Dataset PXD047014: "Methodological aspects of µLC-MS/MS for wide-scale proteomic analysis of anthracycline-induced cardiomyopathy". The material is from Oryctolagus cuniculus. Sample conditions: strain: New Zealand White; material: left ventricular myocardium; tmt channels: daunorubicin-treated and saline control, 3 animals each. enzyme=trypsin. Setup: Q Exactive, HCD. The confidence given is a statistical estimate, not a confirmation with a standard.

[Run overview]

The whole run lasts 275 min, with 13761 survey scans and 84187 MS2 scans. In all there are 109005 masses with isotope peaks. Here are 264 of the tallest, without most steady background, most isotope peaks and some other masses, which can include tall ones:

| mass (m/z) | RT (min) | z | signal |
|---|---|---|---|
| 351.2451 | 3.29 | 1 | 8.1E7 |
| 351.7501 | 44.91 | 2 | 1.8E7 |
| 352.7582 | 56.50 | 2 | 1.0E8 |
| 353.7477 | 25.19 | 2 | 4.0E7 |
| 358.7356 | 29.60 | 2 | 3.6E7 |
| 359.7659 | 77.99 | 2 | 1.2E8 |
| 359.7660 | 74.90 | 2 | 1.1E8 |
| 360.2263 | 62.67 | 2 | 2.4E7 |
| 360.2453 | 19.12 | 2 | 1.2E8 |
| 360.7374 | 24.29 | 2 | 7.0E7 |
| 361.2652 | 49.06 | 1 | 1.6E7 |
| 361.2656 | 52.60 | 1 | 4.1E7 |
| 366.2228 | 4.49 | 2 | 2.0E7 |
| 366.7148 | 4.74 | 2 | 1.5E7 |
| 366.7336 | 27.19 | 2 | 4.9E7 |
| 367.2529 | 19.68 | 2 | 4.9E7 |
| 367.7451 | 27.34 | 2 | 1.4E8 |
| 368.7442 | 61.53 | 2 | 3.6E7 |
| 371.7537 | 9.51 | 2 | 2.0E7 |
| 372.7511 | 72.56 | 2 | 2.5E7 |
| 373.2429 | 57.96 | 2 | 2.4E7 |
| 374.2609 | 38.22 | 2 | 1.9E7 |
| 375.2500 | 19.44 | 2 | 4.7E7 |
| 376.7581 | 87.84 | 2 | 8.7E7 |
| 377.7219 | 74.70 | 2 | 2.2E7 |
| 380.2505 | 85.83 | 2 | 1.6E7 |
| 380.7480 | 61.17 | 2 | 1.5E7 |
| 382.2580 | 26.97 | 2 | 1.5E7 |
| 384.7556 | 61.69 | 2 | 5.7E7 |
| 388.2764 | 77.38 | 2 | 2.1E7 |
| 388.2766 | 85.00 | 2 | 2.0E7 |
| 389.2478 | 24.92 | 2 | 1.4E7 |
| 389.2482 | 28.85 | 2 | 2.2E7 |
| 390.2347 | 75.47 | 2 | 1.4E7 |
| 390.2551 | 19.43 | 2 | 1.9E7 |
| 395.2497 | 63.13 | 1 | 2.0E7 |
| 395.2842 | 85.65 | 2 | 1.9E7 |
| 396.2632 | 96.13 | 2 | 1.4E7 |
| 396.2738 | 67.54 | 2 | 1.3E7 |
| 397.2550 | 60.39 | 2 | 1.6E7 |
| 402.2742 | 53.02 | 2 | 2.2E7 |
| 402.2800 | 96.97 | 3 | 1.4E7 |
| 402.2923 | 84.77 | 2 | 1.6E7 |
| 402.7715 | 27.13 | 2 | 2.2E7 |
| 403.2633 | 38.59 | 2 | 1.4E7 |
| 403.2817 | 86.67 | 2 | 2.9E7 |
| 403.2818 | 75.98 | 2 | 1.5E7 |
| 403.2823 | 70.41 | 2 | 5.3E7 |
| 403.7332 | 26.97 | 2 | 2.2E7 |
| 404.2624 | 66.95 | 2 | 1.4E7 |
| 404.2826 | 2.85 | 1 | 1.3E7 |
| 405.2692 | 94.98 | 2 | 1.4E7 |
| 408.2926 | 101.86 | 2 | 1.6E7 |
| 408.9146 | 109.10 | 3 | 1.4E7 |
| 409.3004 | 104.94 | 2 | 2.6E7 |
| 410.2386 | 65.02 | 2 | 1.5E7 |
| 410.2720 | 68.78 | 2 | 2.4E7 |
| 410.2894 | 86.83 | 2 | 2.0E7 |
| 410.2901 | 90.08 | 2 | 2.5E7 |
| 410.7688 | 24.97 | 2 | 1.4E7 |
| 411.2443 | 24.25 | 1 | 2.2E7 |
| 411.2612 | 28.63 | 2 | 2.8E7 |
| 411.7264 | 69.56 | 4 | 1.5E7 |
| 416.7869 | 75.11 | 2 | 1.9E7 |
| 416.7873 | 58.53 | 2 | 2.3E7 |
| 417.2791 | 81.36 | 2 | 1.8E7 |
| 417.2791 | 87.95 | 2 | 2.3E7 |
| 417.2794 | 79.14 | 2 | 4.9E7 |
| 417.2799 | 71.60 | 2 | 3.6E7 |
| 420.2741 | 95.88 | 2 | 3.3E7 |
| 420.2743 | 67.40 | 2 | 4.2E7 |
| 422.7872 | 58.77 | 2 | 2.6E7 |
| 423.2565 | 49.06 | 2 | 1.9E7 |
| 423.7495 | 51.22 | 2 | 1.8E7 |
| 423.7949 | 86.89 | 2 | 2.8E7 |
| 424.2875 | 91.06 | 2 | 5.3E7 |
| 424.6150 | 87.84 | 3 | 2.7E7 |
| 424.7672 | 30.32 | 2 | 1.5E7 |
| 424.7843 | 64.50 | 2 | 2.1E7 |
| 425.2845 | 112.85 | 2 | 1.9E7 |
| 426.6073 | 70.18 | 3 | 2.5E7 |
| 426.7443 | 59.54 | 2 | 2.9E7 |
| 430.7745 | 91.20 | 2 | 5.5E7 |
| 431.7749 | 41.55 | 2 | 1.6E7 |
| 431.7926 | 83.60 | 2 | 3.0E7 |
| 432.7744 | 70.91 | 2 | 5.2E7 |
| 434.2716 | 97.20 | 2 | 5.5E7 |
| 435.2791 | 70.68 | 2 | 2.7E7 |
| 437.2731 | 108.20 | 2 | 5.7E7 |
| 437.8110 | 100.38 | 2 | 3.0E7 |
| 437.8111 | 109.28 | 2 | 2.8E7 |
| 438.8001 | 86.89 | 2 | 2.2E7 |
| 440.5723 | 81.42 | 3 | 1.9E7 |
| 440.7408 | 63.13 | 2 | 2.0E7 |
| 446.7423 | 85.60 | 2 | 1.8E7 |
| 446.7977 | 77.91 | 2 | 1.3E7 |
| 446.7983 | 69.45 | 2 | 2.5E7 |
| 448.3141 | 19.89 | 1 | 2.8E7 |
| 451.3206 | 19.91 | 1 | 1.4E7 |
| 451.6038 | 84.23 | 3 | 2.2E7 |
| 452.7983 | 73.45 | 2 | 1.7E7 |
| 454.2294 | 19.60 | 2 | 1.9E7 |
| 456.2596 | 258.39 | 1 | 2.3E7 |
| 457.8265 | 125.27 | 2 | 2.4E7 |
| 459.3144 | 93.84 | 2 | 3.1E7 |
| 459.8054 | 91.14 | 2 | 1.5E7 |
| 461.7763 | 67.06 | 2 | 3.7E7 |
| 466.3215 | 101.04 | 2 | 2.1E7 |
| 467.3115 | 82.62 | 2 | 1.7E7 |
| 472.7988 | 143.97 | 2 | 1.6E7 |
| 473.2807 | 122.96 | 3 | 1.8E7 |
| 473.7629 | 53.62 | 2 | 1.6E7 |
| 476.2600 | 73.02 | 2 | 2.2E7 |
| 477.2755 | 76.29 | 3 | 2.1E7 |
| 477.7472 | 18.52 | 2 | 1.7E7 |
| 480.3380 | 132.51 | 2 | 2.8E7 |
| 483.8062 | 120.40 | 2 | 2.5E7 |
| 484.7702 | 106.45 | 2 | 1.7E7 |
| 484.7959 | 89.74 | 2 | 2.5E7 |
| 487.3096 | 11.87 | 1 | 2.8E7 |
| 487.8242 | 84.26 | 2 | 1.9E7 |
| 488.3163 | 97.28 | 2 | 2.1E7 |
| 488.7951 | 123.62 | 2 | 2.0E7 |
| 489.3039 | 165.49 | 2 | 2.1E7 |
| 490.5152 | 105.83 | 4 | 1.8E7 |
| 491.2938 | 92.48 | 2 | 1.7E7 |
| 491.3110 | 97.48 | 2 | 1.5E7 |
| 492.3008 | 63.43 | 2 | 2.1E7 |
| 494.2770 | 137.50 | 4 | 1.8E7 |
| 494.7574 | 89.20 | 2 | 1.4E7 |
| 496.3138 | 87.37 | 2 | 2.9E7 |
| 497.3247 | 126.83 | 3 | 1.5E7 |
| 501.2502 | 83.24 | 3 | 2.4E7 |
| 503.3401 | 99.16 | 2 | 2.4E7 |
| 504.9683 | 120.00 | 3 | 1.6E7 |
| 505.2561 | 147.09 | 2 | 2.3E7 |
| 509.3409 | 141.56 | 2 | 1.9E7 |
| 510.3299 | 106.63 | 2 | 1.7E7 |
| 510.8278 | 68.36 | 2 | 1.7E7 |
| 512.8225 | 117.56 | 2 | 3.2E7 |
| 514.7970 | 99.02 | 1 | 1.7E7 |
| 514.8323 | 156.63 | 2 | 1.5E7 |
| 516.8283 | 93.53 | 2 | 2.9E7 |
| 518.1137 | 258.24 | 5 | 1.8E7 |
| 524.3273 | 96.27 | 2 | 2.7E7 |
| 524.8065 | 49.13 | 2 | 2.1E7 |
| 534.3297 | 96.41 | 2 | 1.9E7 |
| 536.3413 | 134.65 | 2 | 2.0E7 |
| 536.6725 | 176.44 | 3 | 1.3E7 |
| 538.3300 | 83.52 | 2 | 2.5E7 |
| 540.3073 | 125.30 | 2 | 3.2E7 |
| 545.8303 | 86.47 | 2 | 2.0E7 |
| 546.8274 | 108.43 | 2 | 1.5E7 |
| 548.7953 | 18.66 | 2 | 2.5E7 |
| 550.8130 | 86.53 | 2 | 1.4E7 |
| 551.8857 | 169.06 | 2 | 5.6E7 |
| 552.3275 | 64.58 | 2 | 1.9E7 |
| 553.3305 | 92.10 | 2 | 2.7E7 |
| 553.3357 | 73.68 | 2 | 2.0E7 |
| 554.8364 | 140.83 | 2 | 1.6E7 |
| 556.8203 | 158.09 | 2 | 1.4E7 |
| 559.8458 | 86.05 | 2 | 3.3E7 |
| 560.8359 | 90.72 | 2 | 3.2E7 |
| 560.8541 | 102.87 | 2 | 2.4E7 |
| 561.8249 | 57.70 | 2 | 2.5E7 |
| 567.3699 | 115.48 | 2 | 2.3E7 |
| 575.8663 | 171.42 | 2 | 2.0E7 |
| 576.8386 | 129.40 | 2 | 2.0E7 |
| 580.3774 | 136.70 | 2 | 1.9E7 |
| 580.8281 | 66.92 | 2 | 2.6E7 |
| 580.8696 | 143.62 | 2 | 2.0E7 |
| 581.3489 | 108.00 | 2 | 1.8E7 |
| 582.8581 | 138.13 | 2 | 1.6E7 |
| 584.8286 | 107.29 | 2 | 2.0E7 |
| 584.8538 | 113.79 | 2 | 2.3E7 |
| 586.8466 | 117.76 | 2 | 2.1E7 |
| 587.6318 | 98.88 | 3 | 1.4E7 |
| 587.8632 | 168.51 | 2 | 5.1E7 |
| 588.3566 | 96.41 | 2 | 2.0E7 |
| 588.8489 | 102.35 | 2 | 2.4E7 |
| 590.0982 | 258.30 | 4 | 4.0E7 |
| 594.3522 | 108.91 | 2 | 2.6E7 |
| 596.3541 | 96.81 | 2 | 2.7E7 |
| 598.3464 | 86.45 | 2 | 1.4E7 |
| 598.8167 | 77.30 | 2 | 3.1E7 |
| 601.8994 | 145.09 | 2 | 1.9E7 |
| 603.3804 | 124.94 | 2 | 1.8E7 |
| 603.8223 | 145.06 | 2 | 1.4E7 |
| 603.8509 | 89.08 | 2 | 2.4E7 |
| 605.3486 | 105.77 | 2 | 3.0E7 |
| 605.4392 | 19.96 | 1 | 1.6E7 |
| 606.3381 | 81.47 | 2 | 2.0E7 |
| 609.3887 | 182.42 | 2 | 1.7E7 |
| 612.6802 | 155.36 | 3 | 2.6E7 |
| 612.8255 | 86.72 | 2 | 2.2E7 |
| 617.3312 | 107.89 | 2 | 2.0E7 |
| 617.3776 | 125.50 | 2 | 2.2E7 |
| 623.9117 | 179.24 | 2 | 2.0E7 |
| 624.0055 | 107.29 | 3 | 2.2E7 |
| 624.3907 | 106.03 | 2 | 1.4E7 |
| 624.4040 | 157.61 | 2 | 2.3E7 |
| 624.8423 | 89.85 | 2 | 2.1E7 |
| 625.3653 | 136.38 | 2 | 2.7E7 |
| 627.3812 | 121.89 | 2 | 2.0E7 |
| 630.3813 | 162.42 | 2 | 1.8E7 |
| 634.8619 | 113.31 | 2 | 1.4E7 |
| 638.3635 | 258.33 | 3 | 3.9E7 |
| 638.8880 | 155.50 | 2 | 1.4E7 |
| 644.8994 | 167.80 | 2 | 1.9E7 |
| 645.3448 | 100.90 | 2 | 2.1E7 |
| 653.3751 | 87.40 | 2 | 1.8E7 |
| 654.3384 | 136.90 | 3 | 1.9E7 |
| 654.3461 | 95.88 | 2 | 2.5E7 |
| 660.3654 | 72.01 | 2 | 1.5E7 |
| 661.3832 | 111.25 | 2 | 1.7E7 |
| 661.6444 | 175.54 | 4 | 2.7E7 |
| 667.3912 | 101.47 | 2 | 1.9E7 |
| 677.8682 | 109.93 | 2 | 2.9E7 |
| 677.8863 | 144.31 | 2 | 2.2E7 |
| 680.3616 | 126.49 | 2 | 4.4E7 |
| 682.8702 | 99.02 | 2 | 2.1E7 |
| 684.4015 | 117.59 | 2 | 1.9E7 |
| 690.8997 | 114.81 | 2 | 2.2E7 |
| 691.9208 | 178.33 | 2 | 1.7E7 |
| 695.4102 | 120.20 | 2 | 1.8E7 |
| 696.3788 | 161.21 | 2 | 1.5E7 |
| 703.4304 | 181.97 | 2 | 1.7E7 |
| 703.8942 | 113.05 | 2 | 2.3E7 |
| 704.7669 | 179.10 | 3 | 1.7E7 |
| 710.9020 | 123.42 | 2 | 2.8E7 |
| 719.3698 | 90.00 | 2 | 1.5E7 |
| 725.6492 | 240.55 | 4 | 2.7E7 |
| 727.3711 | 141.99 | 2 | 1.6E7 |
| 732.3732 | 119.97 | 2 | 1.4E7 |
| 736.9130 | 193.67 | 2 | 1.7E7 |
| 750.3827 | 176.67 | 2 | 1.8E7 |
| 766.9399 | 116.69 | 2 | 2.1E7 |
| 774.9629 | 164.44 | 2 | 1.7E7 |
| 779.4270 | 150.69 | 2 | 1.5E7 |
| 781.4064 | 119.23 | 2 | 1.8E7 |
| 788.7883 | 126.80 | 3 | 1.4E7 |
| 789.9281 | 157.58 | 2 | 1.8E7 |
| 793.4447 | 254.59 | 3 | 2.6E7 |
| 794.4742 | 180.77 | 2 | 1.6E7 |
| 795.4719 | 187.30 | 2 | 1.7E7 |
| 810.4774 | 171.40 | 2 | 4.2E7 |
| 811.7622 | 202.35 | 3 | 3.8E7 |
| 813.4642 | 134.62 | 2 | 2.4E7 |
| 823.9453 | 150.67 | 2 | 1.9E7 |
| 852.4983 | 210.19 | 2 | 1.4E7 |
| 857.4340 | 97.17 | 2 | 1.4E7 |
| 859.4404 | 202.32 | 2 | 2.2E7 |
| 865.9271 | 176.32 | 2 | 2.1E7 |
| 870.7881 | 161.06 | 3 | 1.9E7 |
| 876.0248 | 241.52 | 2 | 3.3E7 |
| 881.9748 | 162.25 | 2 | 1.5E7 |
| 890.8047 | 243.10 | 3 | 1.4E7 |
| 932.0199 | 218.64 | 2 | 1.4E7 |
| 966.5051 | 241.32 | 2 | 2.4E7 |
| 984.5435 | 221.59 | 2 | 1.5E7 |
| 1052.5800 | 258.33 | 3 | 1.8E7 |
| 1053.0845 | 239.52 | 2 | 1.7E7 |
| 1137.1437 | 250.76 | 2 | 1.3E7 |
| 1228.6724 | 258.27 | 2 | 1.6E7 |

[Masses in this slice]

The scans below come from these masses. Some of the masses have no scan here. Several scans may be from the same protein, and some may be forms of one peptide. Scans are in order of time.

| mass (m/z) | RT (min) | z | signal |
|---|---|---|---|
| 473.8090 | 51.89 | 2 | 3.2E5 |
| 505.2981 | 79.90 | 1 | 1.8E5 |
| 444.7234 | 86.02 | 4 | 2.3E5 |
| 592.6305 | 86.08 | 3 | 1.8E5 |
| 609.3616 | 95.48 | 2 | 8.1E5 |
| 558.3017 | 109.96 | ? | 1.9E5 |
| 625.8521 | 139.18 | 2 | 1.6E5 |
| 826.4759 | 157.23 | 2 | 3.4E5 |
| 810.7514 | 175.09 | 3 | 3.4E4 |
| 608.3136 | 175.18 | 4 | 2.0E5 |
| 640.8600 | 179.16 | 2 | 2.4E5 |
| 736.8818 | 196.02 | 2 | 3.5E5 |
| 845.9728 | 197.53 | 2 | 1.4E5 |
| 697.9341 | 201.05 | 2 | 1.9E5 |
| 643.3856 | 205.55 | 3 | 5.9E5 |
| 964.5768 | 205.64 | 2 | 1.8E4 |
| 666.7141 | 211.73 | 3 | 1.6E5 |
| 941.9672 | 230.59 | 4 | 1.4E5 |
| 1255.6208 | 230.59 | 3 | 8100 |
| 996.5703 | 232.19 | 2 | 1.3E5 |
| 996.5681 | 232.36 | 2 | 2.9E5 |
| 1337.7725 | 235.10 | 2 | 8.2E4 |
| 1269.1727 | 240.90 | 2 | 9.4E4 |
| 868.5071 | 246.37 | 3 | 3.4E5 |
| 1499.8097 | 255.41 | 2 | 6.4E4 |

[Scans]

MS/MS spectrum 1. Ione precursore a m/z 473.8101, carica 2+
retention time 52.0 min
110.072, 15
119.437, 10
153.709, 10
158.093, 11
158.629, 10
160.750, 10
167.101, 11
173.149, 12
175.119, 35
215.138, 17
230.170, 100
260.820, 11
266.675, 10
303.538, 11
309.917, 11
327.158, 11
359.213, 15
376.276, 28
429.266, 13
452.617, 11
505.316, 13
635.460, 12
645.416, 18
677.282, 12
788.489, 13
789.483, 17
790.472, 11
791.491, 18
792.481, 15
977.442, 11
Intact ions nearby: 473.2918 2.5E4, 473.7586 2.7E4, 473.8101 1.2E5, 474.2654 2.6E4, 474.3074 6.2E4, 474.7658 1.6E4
Sequence: not identified

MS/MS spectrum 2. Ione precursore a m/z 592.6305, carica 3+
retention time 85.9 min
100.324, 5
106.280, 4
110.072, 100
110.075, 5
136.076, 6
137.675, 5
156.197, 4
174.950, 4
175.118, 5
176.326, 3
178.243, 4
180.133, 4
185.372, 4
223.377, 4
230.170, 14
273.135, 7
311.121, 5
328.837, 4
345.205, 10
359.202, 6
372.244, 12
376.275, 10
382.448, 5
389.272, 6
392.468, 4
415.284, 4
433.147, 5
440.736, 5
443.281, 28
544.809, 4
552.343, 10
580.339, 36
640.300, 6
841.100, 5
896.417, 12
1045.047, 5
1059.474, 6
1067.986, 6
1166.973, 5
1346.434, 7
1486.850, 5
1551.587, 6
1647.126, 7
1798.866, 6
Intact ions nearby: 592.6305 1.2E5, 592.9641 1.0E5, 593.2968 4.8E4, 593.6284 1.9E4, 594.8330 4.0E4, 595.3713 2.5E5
Sequence: (+229.16)-AAAHHYGAQC(+45.99)DK(+229.16) (high)
From: NADH dehydrogenase [ubiquinone] 1 alpha subcomplex subunit 8 (NDUFA8, A0A5F9D7S5)
Peak assignments: {"376.275": "y1", "640.300": "y3", "896.417": "y6", "1059.474": "y7", "372.244": "b2", "443.281": "b3", "580.339": "b4", "359.202": "b5++", "440.736": "b6++", "415.284": "a3", "552.343": "a4", "110.072": "imm H", "136.076": "imm Y", "230.170": "intact tag"}

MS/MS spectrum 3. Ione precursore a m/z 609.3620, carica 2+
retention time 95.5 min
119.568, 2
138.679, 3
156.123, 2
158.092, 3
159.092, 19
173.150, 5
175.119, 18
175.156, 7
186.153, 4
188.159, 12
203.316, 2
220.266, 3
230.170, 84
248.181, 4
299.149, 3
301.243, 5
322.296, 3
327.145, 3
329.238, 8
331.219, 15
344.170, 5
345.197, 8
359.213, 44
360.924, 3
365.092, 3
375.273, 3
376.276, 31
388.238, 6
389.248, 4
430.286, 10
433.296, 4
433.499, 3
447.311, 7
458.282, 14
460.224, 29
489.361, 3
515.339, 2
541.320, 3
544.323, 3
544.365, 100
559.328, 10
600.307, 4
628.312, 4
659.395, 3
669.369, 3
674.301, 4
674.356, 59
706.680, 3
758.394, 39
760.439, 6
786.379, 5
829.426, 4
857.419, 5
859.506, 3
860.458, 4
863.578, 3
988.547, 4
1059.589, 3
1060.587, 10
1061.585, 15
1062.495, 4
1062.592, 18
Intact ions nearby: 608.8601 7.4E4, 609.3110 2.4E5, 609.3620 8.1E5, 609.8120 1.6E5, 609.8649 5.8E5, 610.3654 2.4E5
Sequence: (+229.16)-EVTDPAK(+229.16) (high)
From: Alpha-2-HS-glycoprotein (AHSG, P80191)
Peak assignments: {"376.276": "y1", "447.311": "y2", "544.365": "y3", "659.395": "y4", "760.439": "y5", "859.506": "y6", "359.213": "b1", "458.282": "b2", "559.328": "b3", "674.356": "b4", "541.320": "b3-H2O", "331.219": "a1", "430.286": "a2", "230.170": "intact tag"}

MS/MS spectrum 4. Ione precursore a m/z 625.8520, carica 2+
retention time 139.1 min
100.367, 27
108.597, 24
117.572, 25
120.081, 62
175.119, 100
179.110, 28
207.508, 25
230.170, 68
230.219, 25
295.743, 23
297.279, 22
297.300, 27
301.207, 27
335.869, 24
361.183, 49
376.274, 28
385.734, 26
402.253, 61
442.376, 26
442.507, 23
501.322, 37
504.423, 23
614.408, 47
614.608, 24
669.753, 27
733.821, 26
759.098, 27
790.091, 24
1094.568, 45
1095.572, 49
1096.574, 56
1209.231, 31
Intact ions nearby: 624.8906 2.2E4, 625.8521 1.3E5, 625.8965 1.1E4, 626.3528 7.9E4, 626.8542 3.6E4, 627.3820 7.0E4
Sequence: (+229.16)-ATVLFEGER (high)
From: Beta-2-glycoprotein 1 (CEP112, G1SJM1)
Peak assignments: {"175.119": "y1", "361.183": "y3", "301.207": "b1", "402.253": "b2", "501.322": "b3", "614.408": "b4", "120.081": "imm F", "230.170": "intact tag"}

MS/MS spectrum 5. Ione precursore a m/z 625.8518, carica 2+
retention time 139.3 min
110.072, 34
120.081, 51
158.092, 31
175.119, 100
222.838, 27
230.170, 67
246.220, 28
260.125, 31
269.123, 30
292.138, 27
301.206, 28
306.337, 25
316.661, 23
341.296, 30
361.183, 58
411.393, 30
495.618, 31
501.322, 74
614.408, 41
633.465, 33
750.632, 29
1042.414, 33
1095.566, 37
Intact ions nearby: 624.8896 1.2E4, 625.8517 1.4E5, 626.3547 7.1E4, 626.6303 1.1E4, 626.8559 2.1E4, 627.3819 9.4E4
The same precursor as scan 4 and at about the same time. The peaks in common include scan 4's b1, b3, b4, y1 and y3.
Sequence: (+229.16)-ATVLFEGER (high)
From: Beta-2-glycoprotein 1 (CEP112, G1SJM1)
Peak assignments: {"175.119": "y1", "361.183": "y3", "301.206": "b1", "501.322": "b3", "614.408": "b4", "158.092": "y1-NH3", "120.081": "imm F", "230.170": "intact tag"}

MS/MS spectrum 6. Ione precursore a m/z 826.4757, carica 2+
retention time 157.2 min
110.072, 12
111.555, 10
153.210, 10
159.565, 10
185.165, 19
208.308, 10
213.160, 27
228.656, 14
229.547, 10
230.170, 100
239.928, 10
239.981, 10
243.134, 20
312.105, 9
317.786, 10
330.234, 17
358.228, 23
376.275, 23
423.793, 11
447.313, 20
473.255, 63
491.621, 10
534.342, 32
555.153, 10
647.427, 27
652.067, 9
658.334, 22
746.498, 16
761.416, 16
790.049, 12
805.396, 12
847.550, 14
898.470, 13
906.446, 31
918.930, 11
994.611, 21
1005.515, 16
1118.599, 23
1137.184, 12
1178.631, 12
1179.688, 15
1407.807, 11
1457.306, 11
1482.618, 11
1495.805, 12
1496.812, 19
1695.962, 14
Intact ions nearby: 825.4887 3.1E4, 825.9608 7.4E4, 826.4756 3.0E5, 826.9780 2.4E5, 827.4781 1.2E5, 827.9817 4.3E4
Sequence: (+229.16)-QDGQFTVLSAK(+229.16) (high)
From: Alpha-2-HS-glycoprotein (AHSG, P80191)
Peak assignments: {"376.275": "y1", "447.313": "y2", "534.342": "y3", "647.427": "y4", "746.498": "y5", "847.550": "y6", "994.611": "y7", "1179.688": "y9", "358.228": "b1", "473.255": "b2", "658.334": "b4", "805.396": "b5", "906.446": "b6", "1005.515": "b7", "1118.599": "b8", "330.234": "a1", "185.165": "VL-CO internal", "213.160": "VL internal", "230.170": "intact tag"}

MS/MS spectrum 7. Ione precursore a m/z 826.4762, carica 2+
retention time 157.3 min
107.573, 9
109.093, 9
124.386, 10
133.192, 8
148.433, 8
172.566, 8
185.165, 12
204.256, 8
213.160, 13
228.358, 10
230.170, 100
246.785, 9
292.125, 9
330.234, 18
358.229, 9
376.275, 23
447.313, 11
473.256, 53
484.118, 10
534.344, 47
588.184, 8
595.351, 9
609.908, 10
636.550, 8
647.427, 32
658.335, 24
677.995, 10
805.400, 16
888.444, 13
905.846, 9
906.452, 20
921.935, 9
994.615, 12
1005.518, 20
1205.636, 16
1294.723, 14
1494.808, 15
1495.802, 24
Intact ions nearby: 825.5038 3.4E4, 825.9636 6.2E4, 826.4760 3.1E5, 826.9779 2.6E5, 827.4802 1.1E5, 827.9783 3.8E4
Same precursor as scan 6 and at about the same time. Shared peaks include that scan's b5, b6, b7, y1, y2, y3, y4 and y7.
Sequence: (+229.16)-QDGQFTVLSAK(+229.16) (high)
From: Alpha-2-HS-glycoprotein (AHSG, P80191)
Peak assignments: {"376.275": "y1", "447.313": "y2", "534.344": "y3", "647.427": "y4", "994.615": "y7", "1294.723": "y10", "358.229": "b1", "473.256": "b2", "658.335": "b4", "805.400": "b5", "906.452": "b6", "1005.518": "b7", "1205.636": "b9", "888.444": "b6-H2O", "330.234": "a1", "185.165": "VL-CO internal", "213.160": "VL internal", "230.170": "intact tag"}

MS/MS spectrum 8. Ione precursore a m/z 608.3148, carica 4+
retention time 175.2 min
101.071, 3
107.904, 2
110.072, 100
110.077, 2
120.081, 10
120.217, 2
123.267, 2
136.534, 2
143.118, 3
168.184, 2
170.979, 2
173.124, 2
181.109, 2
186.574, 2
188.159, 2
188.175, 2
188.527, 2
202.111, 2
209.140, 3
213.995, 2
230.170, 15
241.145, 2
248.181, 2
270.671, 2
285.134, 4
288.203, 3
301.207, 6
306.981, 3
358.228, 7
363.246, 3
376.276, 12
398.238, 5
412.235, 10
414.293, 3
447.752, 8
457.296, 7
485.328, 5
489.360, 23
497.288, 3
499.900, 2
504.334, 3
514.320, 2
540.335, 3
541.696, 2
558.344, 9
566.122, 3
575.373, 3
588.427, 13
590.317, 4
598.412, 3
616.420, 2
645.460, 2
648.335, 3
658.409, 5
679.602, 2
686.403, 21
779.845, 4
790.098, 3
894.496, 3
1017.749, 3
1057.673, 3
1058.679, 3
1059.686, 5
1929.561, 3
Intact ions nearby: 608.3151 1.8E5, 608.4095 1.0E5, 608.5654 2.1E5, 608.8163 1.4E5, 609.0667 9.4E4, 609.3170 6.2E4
Sequence: (+229.16)-QVTQHAVEGDC(+45.99)DFHVLK(+229.16) (high)
From: Alpha-2-HS-glycoprotein (AHSG, P80191)
Peak assignments: {"376.276": "y1", "489.360": "y2", "588.427": "y3", "363.246": "y4++", "358.228": "b1", "457.296": "b2", "558.344": "b3", "686.403": "b4", "412.235": "b5++", "894.496": "b6", "447.752": "b6++", "497.288": "b7++", "590.317": "b9++", "779.845": "b12++", "540.335": "b3-H2O", "658.409": "a4", "285.134": "FH internal", "101.071": "imm Q", "110.072": "imm H", "120.081": "imm F", "230.170": "intact tag"}

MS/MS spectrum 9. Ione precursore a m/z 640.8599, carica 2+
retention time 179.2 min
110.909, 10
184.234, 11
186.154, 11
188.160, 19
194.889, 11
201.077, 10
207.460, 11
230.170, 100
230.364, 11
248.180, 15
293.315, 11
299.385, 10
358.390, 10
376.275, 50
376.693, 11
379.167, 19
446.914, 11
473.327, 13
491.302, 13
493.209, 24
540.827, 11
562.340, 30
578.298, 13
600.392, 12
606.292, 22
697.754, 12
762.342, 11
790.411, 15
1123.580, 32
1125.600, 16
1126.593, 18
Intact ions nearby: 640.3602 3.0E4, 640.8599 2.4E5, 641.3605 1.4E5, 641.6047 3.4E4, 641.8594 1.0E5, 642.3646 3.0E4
Sequence: (+229.16)-C(+45.99)NLLADK(+229.16) (high)
From: Alpha-2-HS-glycoprotein (AHSG, P80191)
Peak assignments: {"376.275": "y1", "491.302": "y2", "562.340": "y3", "379.167": "b1", "493.209": "b2", "606.292": "b3", "790.411": "b5", "578.298": "a3", "230.170": "intact tag"}

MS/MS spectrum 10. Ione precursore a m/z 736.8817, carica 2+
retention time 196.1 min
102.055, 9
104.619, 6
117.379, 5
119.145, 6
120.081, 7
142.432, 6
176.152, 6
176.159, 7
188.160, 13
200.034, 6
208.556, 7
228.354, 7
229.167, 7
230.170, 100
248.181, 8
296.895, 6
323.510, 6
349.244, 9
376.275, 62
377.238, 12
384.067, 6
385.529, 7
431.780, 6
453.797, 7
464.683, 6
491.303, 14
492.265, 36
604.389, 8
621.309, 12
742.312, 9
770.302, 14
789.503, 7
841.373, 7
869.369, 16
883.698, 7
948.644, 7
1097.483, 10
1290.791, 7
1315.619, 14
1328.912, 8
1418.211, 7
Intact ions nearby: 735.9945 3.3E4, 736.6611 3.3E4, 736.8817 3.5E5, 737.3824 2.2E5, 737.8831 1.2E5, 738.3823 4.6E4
Sequence: (+229.16)-FDEC(+45.99)VLDK(+229.16) (high)
From: NADH dehydrogenase [ubiquinone] 1 alpha subcomplex subunit 8 (NDUFA8, A0A5F9D7S5)
Peak assignments: {"376.275": "y1", "491.303": "y2", "604.389": "y3", "377.238": "b1", "492.265": "b2", "621.309": "b3", "770.302": "b4", "869.369": "b5", "1097.483": "b7", "349.244": "a1", "742.312": "a4", "841.373": "a5", "102.055": "imm E", "120.081": "imm F", "230.170": "intact tag"}

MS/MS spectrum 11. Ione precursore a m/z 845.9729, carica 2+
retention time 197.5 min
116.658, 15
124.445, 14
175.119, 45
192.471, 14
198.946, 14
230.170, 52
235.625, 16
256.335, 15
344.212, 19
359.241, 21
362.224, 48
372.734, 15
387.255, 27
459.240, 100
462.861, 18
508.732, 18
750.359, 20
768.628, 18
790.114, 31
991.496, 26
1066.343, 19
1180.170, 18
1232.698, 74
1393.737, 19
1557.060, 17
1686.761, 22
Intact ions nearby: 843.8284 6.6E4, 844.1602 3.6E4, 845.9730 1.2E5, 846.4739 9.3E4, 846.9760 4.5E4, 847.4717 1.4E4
Sequence: (+229.16)-NN(+0.98)GAYLQLVEIAR (high)
From: Alpha-2-HS-glycoprotein (AHSG, P80191)
Peak assignments: {"175.119": "y1", "359.241": "y3", "1232.698": "y11", "344.212": "b1", "459.240": "b2", "750.359": "b5", "991.496": "b7", "230.170": "intact tag"}

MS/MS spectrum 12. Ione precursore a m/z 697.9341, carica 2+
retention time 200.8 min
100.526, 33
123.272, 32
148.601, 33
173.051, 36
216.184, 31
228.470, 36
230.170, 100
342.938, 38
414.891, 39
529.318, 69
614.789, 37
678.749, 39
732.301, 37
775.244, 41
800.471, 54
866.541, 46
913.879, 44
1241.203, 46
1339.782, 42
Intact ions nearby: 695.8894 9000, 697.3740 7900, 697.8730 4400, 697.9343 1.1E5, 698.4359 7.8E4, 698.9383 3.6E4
Sequence: (+229.16)-LADLTGPIIPR (low)
From: Tropomodulin 1 (TMOD1, G1T676), if the peptide is right
Peak assignments: {"866.541": "y8", "529.318": "b3", "800.471": "b6", "230.170": "intact tag"}

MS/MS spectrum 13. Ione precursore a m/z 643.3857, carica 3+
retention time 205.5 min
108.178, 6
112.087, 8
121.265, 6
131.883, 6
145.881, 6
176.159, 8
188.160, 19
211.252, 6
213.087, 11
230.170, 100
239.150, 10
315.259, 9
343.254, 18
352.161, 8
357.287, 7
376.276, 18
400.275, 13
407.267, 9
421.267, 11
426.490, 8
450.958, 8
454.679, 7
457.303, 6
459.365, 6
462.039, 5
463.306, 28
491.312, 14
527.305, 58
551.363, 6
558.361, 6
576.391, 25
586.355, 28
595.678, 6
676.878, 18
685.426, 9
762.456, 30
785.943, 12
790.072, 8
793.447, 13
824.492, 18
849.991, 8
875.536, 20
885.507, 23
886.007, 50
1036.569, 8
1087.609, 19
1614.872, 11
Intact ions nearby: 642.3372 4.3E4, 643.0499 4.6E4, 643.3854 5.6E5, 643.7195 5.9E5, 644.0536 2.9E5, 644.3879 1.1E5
Sequence: (+229.16)-LGWVRPDLGELSK(+229.16) (high)
From: NADH dehydrogenase [ubiquinone] 1 alpha subcomplex subunit 8 (NDUFA8, A0A5F9D7S5)
Peak assignments: {"376.276": "y1", "463.306": "y2", "576.391": "y3", "762.456": "y5", "875.536": "y6", "1087.609": "y8", "793.447": "y12++", "343.254": "b1", "400.275": "b2", "586.355": "b3", "685.426": "b4", "421.267": "b5++", "527.305": "b7++", "676.878": "b10++", "824.492": "b5-NH3", "1036.569": "b7-NH3", "315.259": "a1", "558.361": "a3", "213.087": "PD internal", "112.087": "imm R-NH3", "230.170": "intact tag"}

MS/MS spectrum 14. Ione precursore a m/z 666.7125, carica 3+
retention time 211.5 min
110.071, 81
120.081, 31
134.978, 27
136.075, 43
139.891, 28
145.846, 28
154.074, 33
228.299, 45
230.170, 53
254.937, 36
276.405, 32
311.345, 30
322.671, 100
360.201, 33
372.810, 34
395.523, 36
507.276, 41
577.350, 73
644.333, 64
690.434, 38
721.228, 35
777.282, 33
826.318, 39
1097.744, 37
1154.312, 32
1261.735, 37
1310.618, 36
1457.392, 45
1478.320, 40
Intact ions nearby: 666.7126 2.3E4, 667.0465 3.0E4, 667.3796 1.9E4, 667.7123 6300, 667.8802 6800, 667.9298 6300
Sequence: none found

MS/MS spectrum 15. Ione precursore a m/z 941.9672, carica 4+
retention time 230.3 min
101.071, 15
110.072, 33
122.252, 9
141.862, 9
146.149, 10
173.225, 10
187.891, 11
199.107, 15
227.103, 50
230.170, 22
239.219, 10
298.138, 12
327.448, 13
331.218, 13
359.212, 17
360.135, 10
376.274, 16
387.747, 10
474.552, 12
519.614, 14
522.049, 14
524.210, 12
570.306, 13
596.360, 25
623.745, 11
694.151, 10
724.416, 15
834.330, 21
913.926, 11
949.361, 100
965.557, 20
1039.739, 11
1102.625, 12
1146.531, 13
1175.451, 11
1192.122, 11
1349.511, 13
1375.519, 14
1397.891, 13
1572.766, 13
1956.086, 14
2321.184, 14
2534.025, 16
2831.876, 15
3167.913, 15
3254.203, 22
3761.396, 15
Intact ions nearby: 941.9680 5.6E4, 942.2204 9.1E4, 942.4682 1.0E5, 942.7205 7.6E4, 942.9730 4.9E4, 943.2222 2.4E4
Sequence: (+229.16)-EPNC(+45.99)DDPEAEQVALLAVDHINNHLQQGYK(+229.16) (fairly high)
From: a variant or close relative of Alpha-2-HS-glycoprotein (AHSG, P80191)
Peak assignments: {"376.274": "y1", "596.360": "y3", "724.416": "y4", "965.557": "y6", "1102.625": "y7", "359.212": "b1", "570.306": "b3", "834.330": "b5", "949.361": "b6", "1175.451": "b8", "1375.519": "b10", "331.218": "a1", "298.138": "PEA internal", "101.071": "imm Q", "110.072": "imm H", "230.170": "intact tag"}

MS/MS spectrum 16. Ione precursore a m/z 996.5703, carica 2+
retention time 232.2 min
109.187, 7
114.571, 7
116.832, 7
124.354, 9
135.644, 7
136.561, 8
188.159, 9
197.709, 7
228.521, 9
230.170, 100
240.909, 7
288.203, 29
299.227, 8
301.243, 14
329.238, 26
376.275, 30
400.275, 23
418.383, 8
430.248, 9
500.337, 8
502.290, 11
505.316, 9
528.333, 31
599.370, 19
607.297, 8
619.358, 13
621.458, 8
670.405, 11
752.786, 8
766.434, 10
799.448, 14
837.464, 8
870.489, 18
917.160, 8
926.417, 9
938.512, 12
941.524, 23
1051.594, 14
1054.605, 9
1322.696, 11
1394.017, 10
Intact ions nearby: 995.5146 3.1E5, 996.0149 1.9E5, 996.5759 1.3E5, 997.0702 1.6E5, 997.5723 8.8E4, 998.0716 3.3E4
Sequence: (+229.16)-VAQAAEAALTAFNEK(+229.16) (fairly high)
From: Alpha-2-HS-glycoprotein (AHSG, P80191)
Peak assignments: {"376.275": "y1", "505.316": "y2", "619.358": "y3", "766.434": "y4", "837.464": "y5", "938.512": "y6", "1051.594": "y7", "329.238": "b1", "400.275": "b2", "528.333": "b3", "599.370": "b4", "670.405": "b5", "799.448": "b6", "870.489": "b7", "941.524": "b8", "1054.605": "b9", "301.243": "a1", "500.337": "a3", "230.170": "intact tag"}

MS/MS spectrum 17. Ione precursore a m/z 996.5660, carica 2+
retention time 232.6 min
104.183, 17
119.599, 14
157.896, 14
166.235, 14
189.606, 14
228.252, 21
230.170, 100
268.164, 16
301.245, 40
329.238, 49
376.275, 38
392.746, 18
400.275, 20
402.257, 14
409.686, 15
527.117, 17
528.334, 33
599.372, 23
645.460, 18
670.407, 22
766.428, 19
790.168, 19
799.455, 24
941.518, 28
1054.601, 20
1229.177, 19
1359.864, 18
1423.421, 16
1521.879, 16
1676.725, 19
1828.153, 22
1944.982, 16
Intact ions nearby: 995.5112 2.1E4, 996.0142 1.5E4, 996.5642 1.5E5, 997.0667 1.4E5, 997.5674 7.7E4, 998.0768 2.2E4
Same precursor as scan 16 and at about the same time. The peaks in common include scan 16's b3, b4, b5, b6, b8, b9, y1 and y4.
Sequence: (+229.16)-VAQAAEAALTAFNEK(+229.16) (high)
From: Alpha-2-HS-glycoprotein (AHSG, P80191)
Peak assignments: {"376.275": "y1", "766.428": "y4", "329.238": "b1", "400.275": "b2", "528.334": "b3", "599.372": "b4", "670.407": "b5", "799.455": "b6", "941.518": "b8", "1054.601": "b9", "301.245": "a1", "230.170": "intact tag"}

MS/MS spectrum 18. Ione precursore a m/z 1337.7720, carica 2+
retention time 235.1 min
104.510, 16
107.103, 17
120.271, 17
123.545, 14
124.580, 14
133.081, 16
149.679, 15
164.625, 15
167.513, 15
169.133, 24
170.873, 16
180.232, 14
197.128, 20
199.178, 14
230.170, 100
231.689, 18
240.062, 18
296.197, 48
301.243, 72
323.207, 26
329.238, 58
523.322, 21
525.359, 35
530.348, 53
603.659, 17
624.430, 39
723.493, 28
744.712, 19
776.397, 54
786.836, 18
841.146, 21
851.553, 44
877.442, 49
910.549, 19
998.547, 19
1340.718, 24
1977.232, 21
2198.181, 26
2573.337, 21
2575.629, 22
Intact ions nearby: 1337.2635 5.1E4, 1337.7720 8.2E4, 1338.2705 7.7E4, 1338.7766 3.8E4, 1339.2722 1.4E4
Sequence: (+229.16)-VPVVVQPSVGAAPGPVITPC(+45.99)PGK(+229.16) via the M+1 peak (fairly high)
From: Alpha-2-HS-glycoprotein (AHSG, P80191)
Peak assignments: {"530.348": "y3", "776.397": "y5", "877.442": "y6", "1340.718": "y11", "329.238": "b1", "525.359": "b3", "624.430": "b4", "723.493": "b5", "851.553": "b6", "301.243": "a1", "169.133": "PV-CO internal", "197.128": "PV internal", "296.197": "PVV internal", "523.322": "PVVVQ internal", "230.170": "intact tag"}

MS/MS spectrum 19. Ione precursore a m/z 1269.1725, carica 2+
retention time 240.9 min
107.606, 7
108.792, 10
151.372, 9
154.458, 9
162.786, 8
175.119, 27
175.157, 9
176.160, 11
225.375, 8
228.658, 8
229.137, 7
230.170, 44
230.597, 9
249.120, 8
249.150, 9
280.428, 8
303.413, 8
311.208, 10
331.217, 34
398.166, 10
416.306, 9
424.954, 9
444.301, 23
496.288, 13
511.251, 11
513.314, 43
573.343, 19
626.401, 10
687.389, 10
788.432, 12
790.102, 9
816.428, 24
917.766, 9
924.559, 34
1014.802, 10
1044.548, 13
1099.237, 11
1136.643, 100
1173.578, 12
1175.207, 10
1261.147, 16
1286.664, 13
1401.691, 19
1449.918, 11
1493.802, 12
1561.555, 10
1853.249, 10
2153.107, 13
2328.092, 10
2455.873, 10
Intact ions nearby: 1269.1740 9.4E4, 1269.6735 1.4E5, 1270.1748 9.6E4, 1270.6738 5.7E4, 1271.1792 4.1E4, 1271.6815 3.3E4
Sequence: (+229.16)-TLENELDELDPDNALLPAGLR (high)
From: Tropomodulin 1 (TMOD1, G1T676)
Peak assignments: {"175.119": "y1", "513.314": "y5", "626.401": "y6", "924.559": "y9", "1136.643": "y11", "1493.802": "y14", "331.217": "b1", "444.301": "b2", "573.343": "b3", "687.389": "b4", "816.428": "b5", "1044.548": "b7", "1173.578": "b8", "1286.664": "b9", "1401.691": "b10", "496.288": "y5-NH3", "416.306": "a2", "788.432": "a5", "398.166": "PDNA internal", "511.251": "PDNAL internal", "230.170": "intact tag"}

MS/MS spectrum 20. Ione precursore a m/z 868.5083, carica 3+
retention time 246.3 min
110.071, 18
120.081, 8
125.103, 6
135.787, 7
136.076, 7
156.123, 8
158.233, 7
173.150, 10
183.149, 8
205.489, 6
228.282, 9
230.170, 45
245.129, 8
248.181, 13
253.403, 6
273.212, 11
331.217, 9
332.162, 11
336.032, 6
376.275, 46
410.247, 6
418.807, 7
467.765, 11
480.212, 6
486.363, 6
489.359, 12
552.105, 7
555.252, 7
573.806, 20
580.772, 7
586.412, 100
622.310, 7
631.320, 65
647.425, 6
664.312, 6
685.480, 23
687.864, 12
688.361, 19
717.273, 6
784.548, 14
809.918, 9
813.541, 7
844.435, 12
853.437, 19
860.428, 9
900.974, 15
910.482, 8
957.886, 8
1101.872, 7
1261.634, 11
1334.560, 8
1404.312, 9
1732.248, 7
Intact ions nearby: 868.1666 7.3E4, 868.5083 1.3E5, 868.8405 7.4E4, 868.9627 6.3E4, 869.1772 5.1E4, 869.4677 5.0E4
Sequence: (+229.16)-TC(+45.99)PK(+229.16)PDDLPFSIVVPLK(+229.16) via the M+1 peak (high)
From: Beta-2-glycoprotein 1 (CEP112, G1SJM1)
Peak assignments: {"376.275": "y1", "489.359": "y2", "586.412": "y3", "685.480": "y4", "784.548": "y5", "331.217": "b1", "480.212": "b2", "467.765": "b4++", "573.806": "b6++", "1261.634": "b7", "631.320": "b7++", "687.864": "b8++", "809.918": "b10++", "853.437": "b11++", "622.310": "b7-H2O++", "844.435": "b11-H2O++", "900.974": "b12-H2O++", "245.129": "PF internal", "332.162": "PFS internal", "120.081": "imm F", "230.170": "intact tag", "688.361": "b8++ M+1"}

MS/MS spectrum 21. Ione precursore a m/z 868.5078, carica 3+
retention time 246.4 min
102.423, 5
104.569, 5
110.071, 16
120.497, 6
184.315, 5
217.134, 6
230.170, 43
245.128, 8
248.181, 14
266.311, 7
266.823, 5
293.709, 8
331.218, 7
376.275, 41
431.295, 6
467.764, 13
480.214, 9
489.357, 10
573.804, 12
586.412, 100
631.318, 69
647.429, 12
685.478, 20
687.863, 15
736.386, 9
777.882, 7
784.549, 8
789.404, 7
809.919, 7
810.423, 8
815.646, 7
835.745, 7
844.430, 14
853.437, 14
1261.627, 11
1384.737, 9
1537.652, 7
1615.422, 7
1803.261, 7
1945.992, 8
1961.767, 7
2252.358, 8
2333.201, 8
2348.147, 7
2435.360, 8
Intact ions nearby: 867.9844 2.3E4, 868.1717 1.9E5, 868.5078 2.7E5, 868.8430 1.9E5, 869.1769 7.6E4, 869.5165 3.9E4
Sequence: (+229.16)-TC(+45.99)PK(+229.16)PDDLPFSIVVPLK(+229.16) via the M+1 peak (high)
From: Beta-2-glycoprotein 1 (CEP112, G1SJM1)
Peak assignments: {"376.275": "y1", "489.357": "y2", "586.412": "y3", "293.709": "y3++", "685.478": "y4", "784.549": "y5", "331.218": "b1", "480.214": "b2", "467.764": "b4++", "573.804": "b6++", "1261.627": "b7", "631.318": "b7++", "687.863": "b8++", "736.386": "b9++", "809.919": "b10++", "853.437": "b11++", "844.430": "b11-H2O++", "217.134": "PF-CO internal", "245.128": "PF internal", "230.170": "intact tag", "810.423": "b10++ M+1"}

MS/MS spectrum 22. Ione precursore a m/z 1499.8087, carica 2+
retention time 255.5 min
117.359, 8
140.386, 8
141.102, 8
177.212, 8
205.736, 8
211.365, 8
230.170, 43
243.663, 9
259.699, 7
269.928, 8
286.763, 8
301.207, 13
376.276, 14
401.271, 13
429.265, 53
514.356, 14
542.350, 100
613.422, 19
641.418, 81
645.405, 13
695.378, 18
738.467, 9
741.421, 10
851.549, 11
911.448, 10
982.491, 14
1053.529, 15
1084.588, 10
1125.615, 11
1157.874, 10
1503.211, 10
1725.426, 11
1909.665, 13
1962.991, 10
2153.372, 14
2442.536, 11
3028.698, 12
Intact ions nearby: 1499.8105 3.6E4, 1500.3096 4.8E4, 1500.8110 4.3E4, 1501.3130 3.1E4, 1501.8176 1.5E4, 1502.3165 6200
Sequence: (+229.16)-AQLVPLPASTYVEFTVAATDC(+45.99)VAK(+229.16) (fairly high)
From: Alpha-2-HS-glycoprotein (AHSG, P80191)
Peak assignments: {"376.276": "y1", "695.378": "y4", "911.448": "y6", "982.491": "y7", "1053.529": "y8", "301.207": "b1", "429.265": "b2", "542.350": "b3", "641.418": "b4", "738.467": "b5", "851.549": "b6", "401.271": "a2", "514.356": "a3", "613.422": "a4", "230.170": "intact tag"}

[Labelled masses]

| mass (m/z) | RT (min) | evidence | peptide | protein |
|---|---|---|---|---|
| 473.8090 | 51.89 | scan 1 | unknown | - |
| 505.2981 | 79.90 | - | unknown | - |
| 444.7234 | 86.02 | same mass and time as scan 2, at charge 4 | (+229.16)-AAAHHYGAQC(+45.99)DK(+229.16) | NDUFA8 |
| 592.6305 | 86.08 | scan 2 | (+229.16)-AAAHHYGAQC(+45.99)DK(+229.16) | NDUFA8 |
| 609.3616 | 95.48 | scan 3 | (+229.16)-EVTDPAK(+229.16) | AHSG |
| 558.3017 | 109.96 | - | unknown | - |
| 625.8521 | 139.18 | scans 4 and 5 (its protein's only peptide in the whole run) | (+229.16)-ATVLFEGER | CEP112 (rests on one peptide) |
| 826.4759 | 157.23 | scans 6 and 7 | (+229.16)-QDGQFTVLSAK(+229.16) | AHSG |
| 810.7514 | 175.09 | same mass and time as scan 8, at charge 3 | (+229.16)-QVTQHAVEGDC(+45.99)DFHVLK(+229.16) | AHSG |
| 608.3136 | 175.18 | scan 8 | (+229.16)-QVTQHAVEGDC(+45.99)DFHVLK(+229.16) | AHSG |
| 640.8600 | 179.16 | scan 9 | (+229.16)-C(+45.99)NLLADK(+229.16) | AHSG |
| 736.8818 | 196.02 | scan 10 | (+229.16)-FDEC(+45.99)VLDK(+229.16) | NDUFA8 |
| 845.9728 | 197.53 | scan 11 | (+229.16)-NN(+0.98)GAYLQLVEIAR | AHSG |
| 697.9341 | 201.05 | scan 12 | (+229.16)-LADLTGPIIPR (uncertain) | TMOD1, if the peptide is right |
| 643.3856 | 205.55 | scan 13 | (+229.16)-LGWVRPDLGELSK(+229.16) | NDUFA8 |
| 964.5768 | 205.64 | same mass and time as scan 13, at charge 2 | (+229.16)-LGWVRPDLGELSK(+229.16) | NDUFA8 |
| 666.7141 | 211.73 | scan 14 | unknown | - |
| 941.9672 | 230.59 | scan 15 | (+229.16)-EPNC(+45.99)DDPEAEQVALLAVDHINNHLQQGYK(+229.16) | a variant or close relative of AHSG |
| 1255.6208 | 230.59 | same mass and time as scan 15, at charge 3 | (+229.16)-EPNC(+45.99)DDPEAEQVALLAVDHINNHLQQGYK(+229.16) | a variant or close relative of AHSG |
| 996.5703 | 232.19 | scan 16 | (+229.16)-VAQAAEAALTAFNEK(+229.16) | AHSG |
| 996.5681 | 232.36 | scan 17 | (+229.16)-VAQAAEAALTAFNEK(+229.16) | AHSG |
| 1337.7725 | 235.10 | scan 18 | (+229.16)-VPVVVQPSVGAAPGPVITPC(+45.99)PGK(+229.16) via the M+1 peak | AHSG |
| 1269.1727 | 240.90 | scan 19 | (+229.16)-TLENELDELDPDNALLPAGLR | TMOD1 |
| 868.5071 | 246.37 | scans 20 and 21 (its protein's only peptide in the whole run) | (+229.16)-TC(+45.99)PK(+229.16)PDDLPFSIVVPLK(+229.16) via the M+1 peak | CEP112 (rests on one peptide) |
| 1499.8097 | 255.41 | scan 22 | (+229.16)-AQLVPLPASTYVEFTVAATDC(+45.99)VAK(+229.16) | AHSG |

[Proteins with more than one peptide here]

- Scans 2, 10 and 13: 3 peptides of NADH dehydrogenase [ubiquinone] 1 alpha subcomplex subunit 8 (NDUFA8, A0A5F9D7S5). These scans cover residues 26-37 and 106-126 of its 171 residues.
- Scans 3, 6, 7, 8, 9, 11, 15, 16, 17, 18 and 22: 9 peptides of Alpha-2-HS-glycoprotein (AHSG, P80191) or of its close relatives.
- Scans 4, 5, 20 and 21: 2 peptides of Beta-2-glycoprotein 1 (CEP112, G1SJM1). These scans cover residues 22-38 and 271-279 of its 353 residues.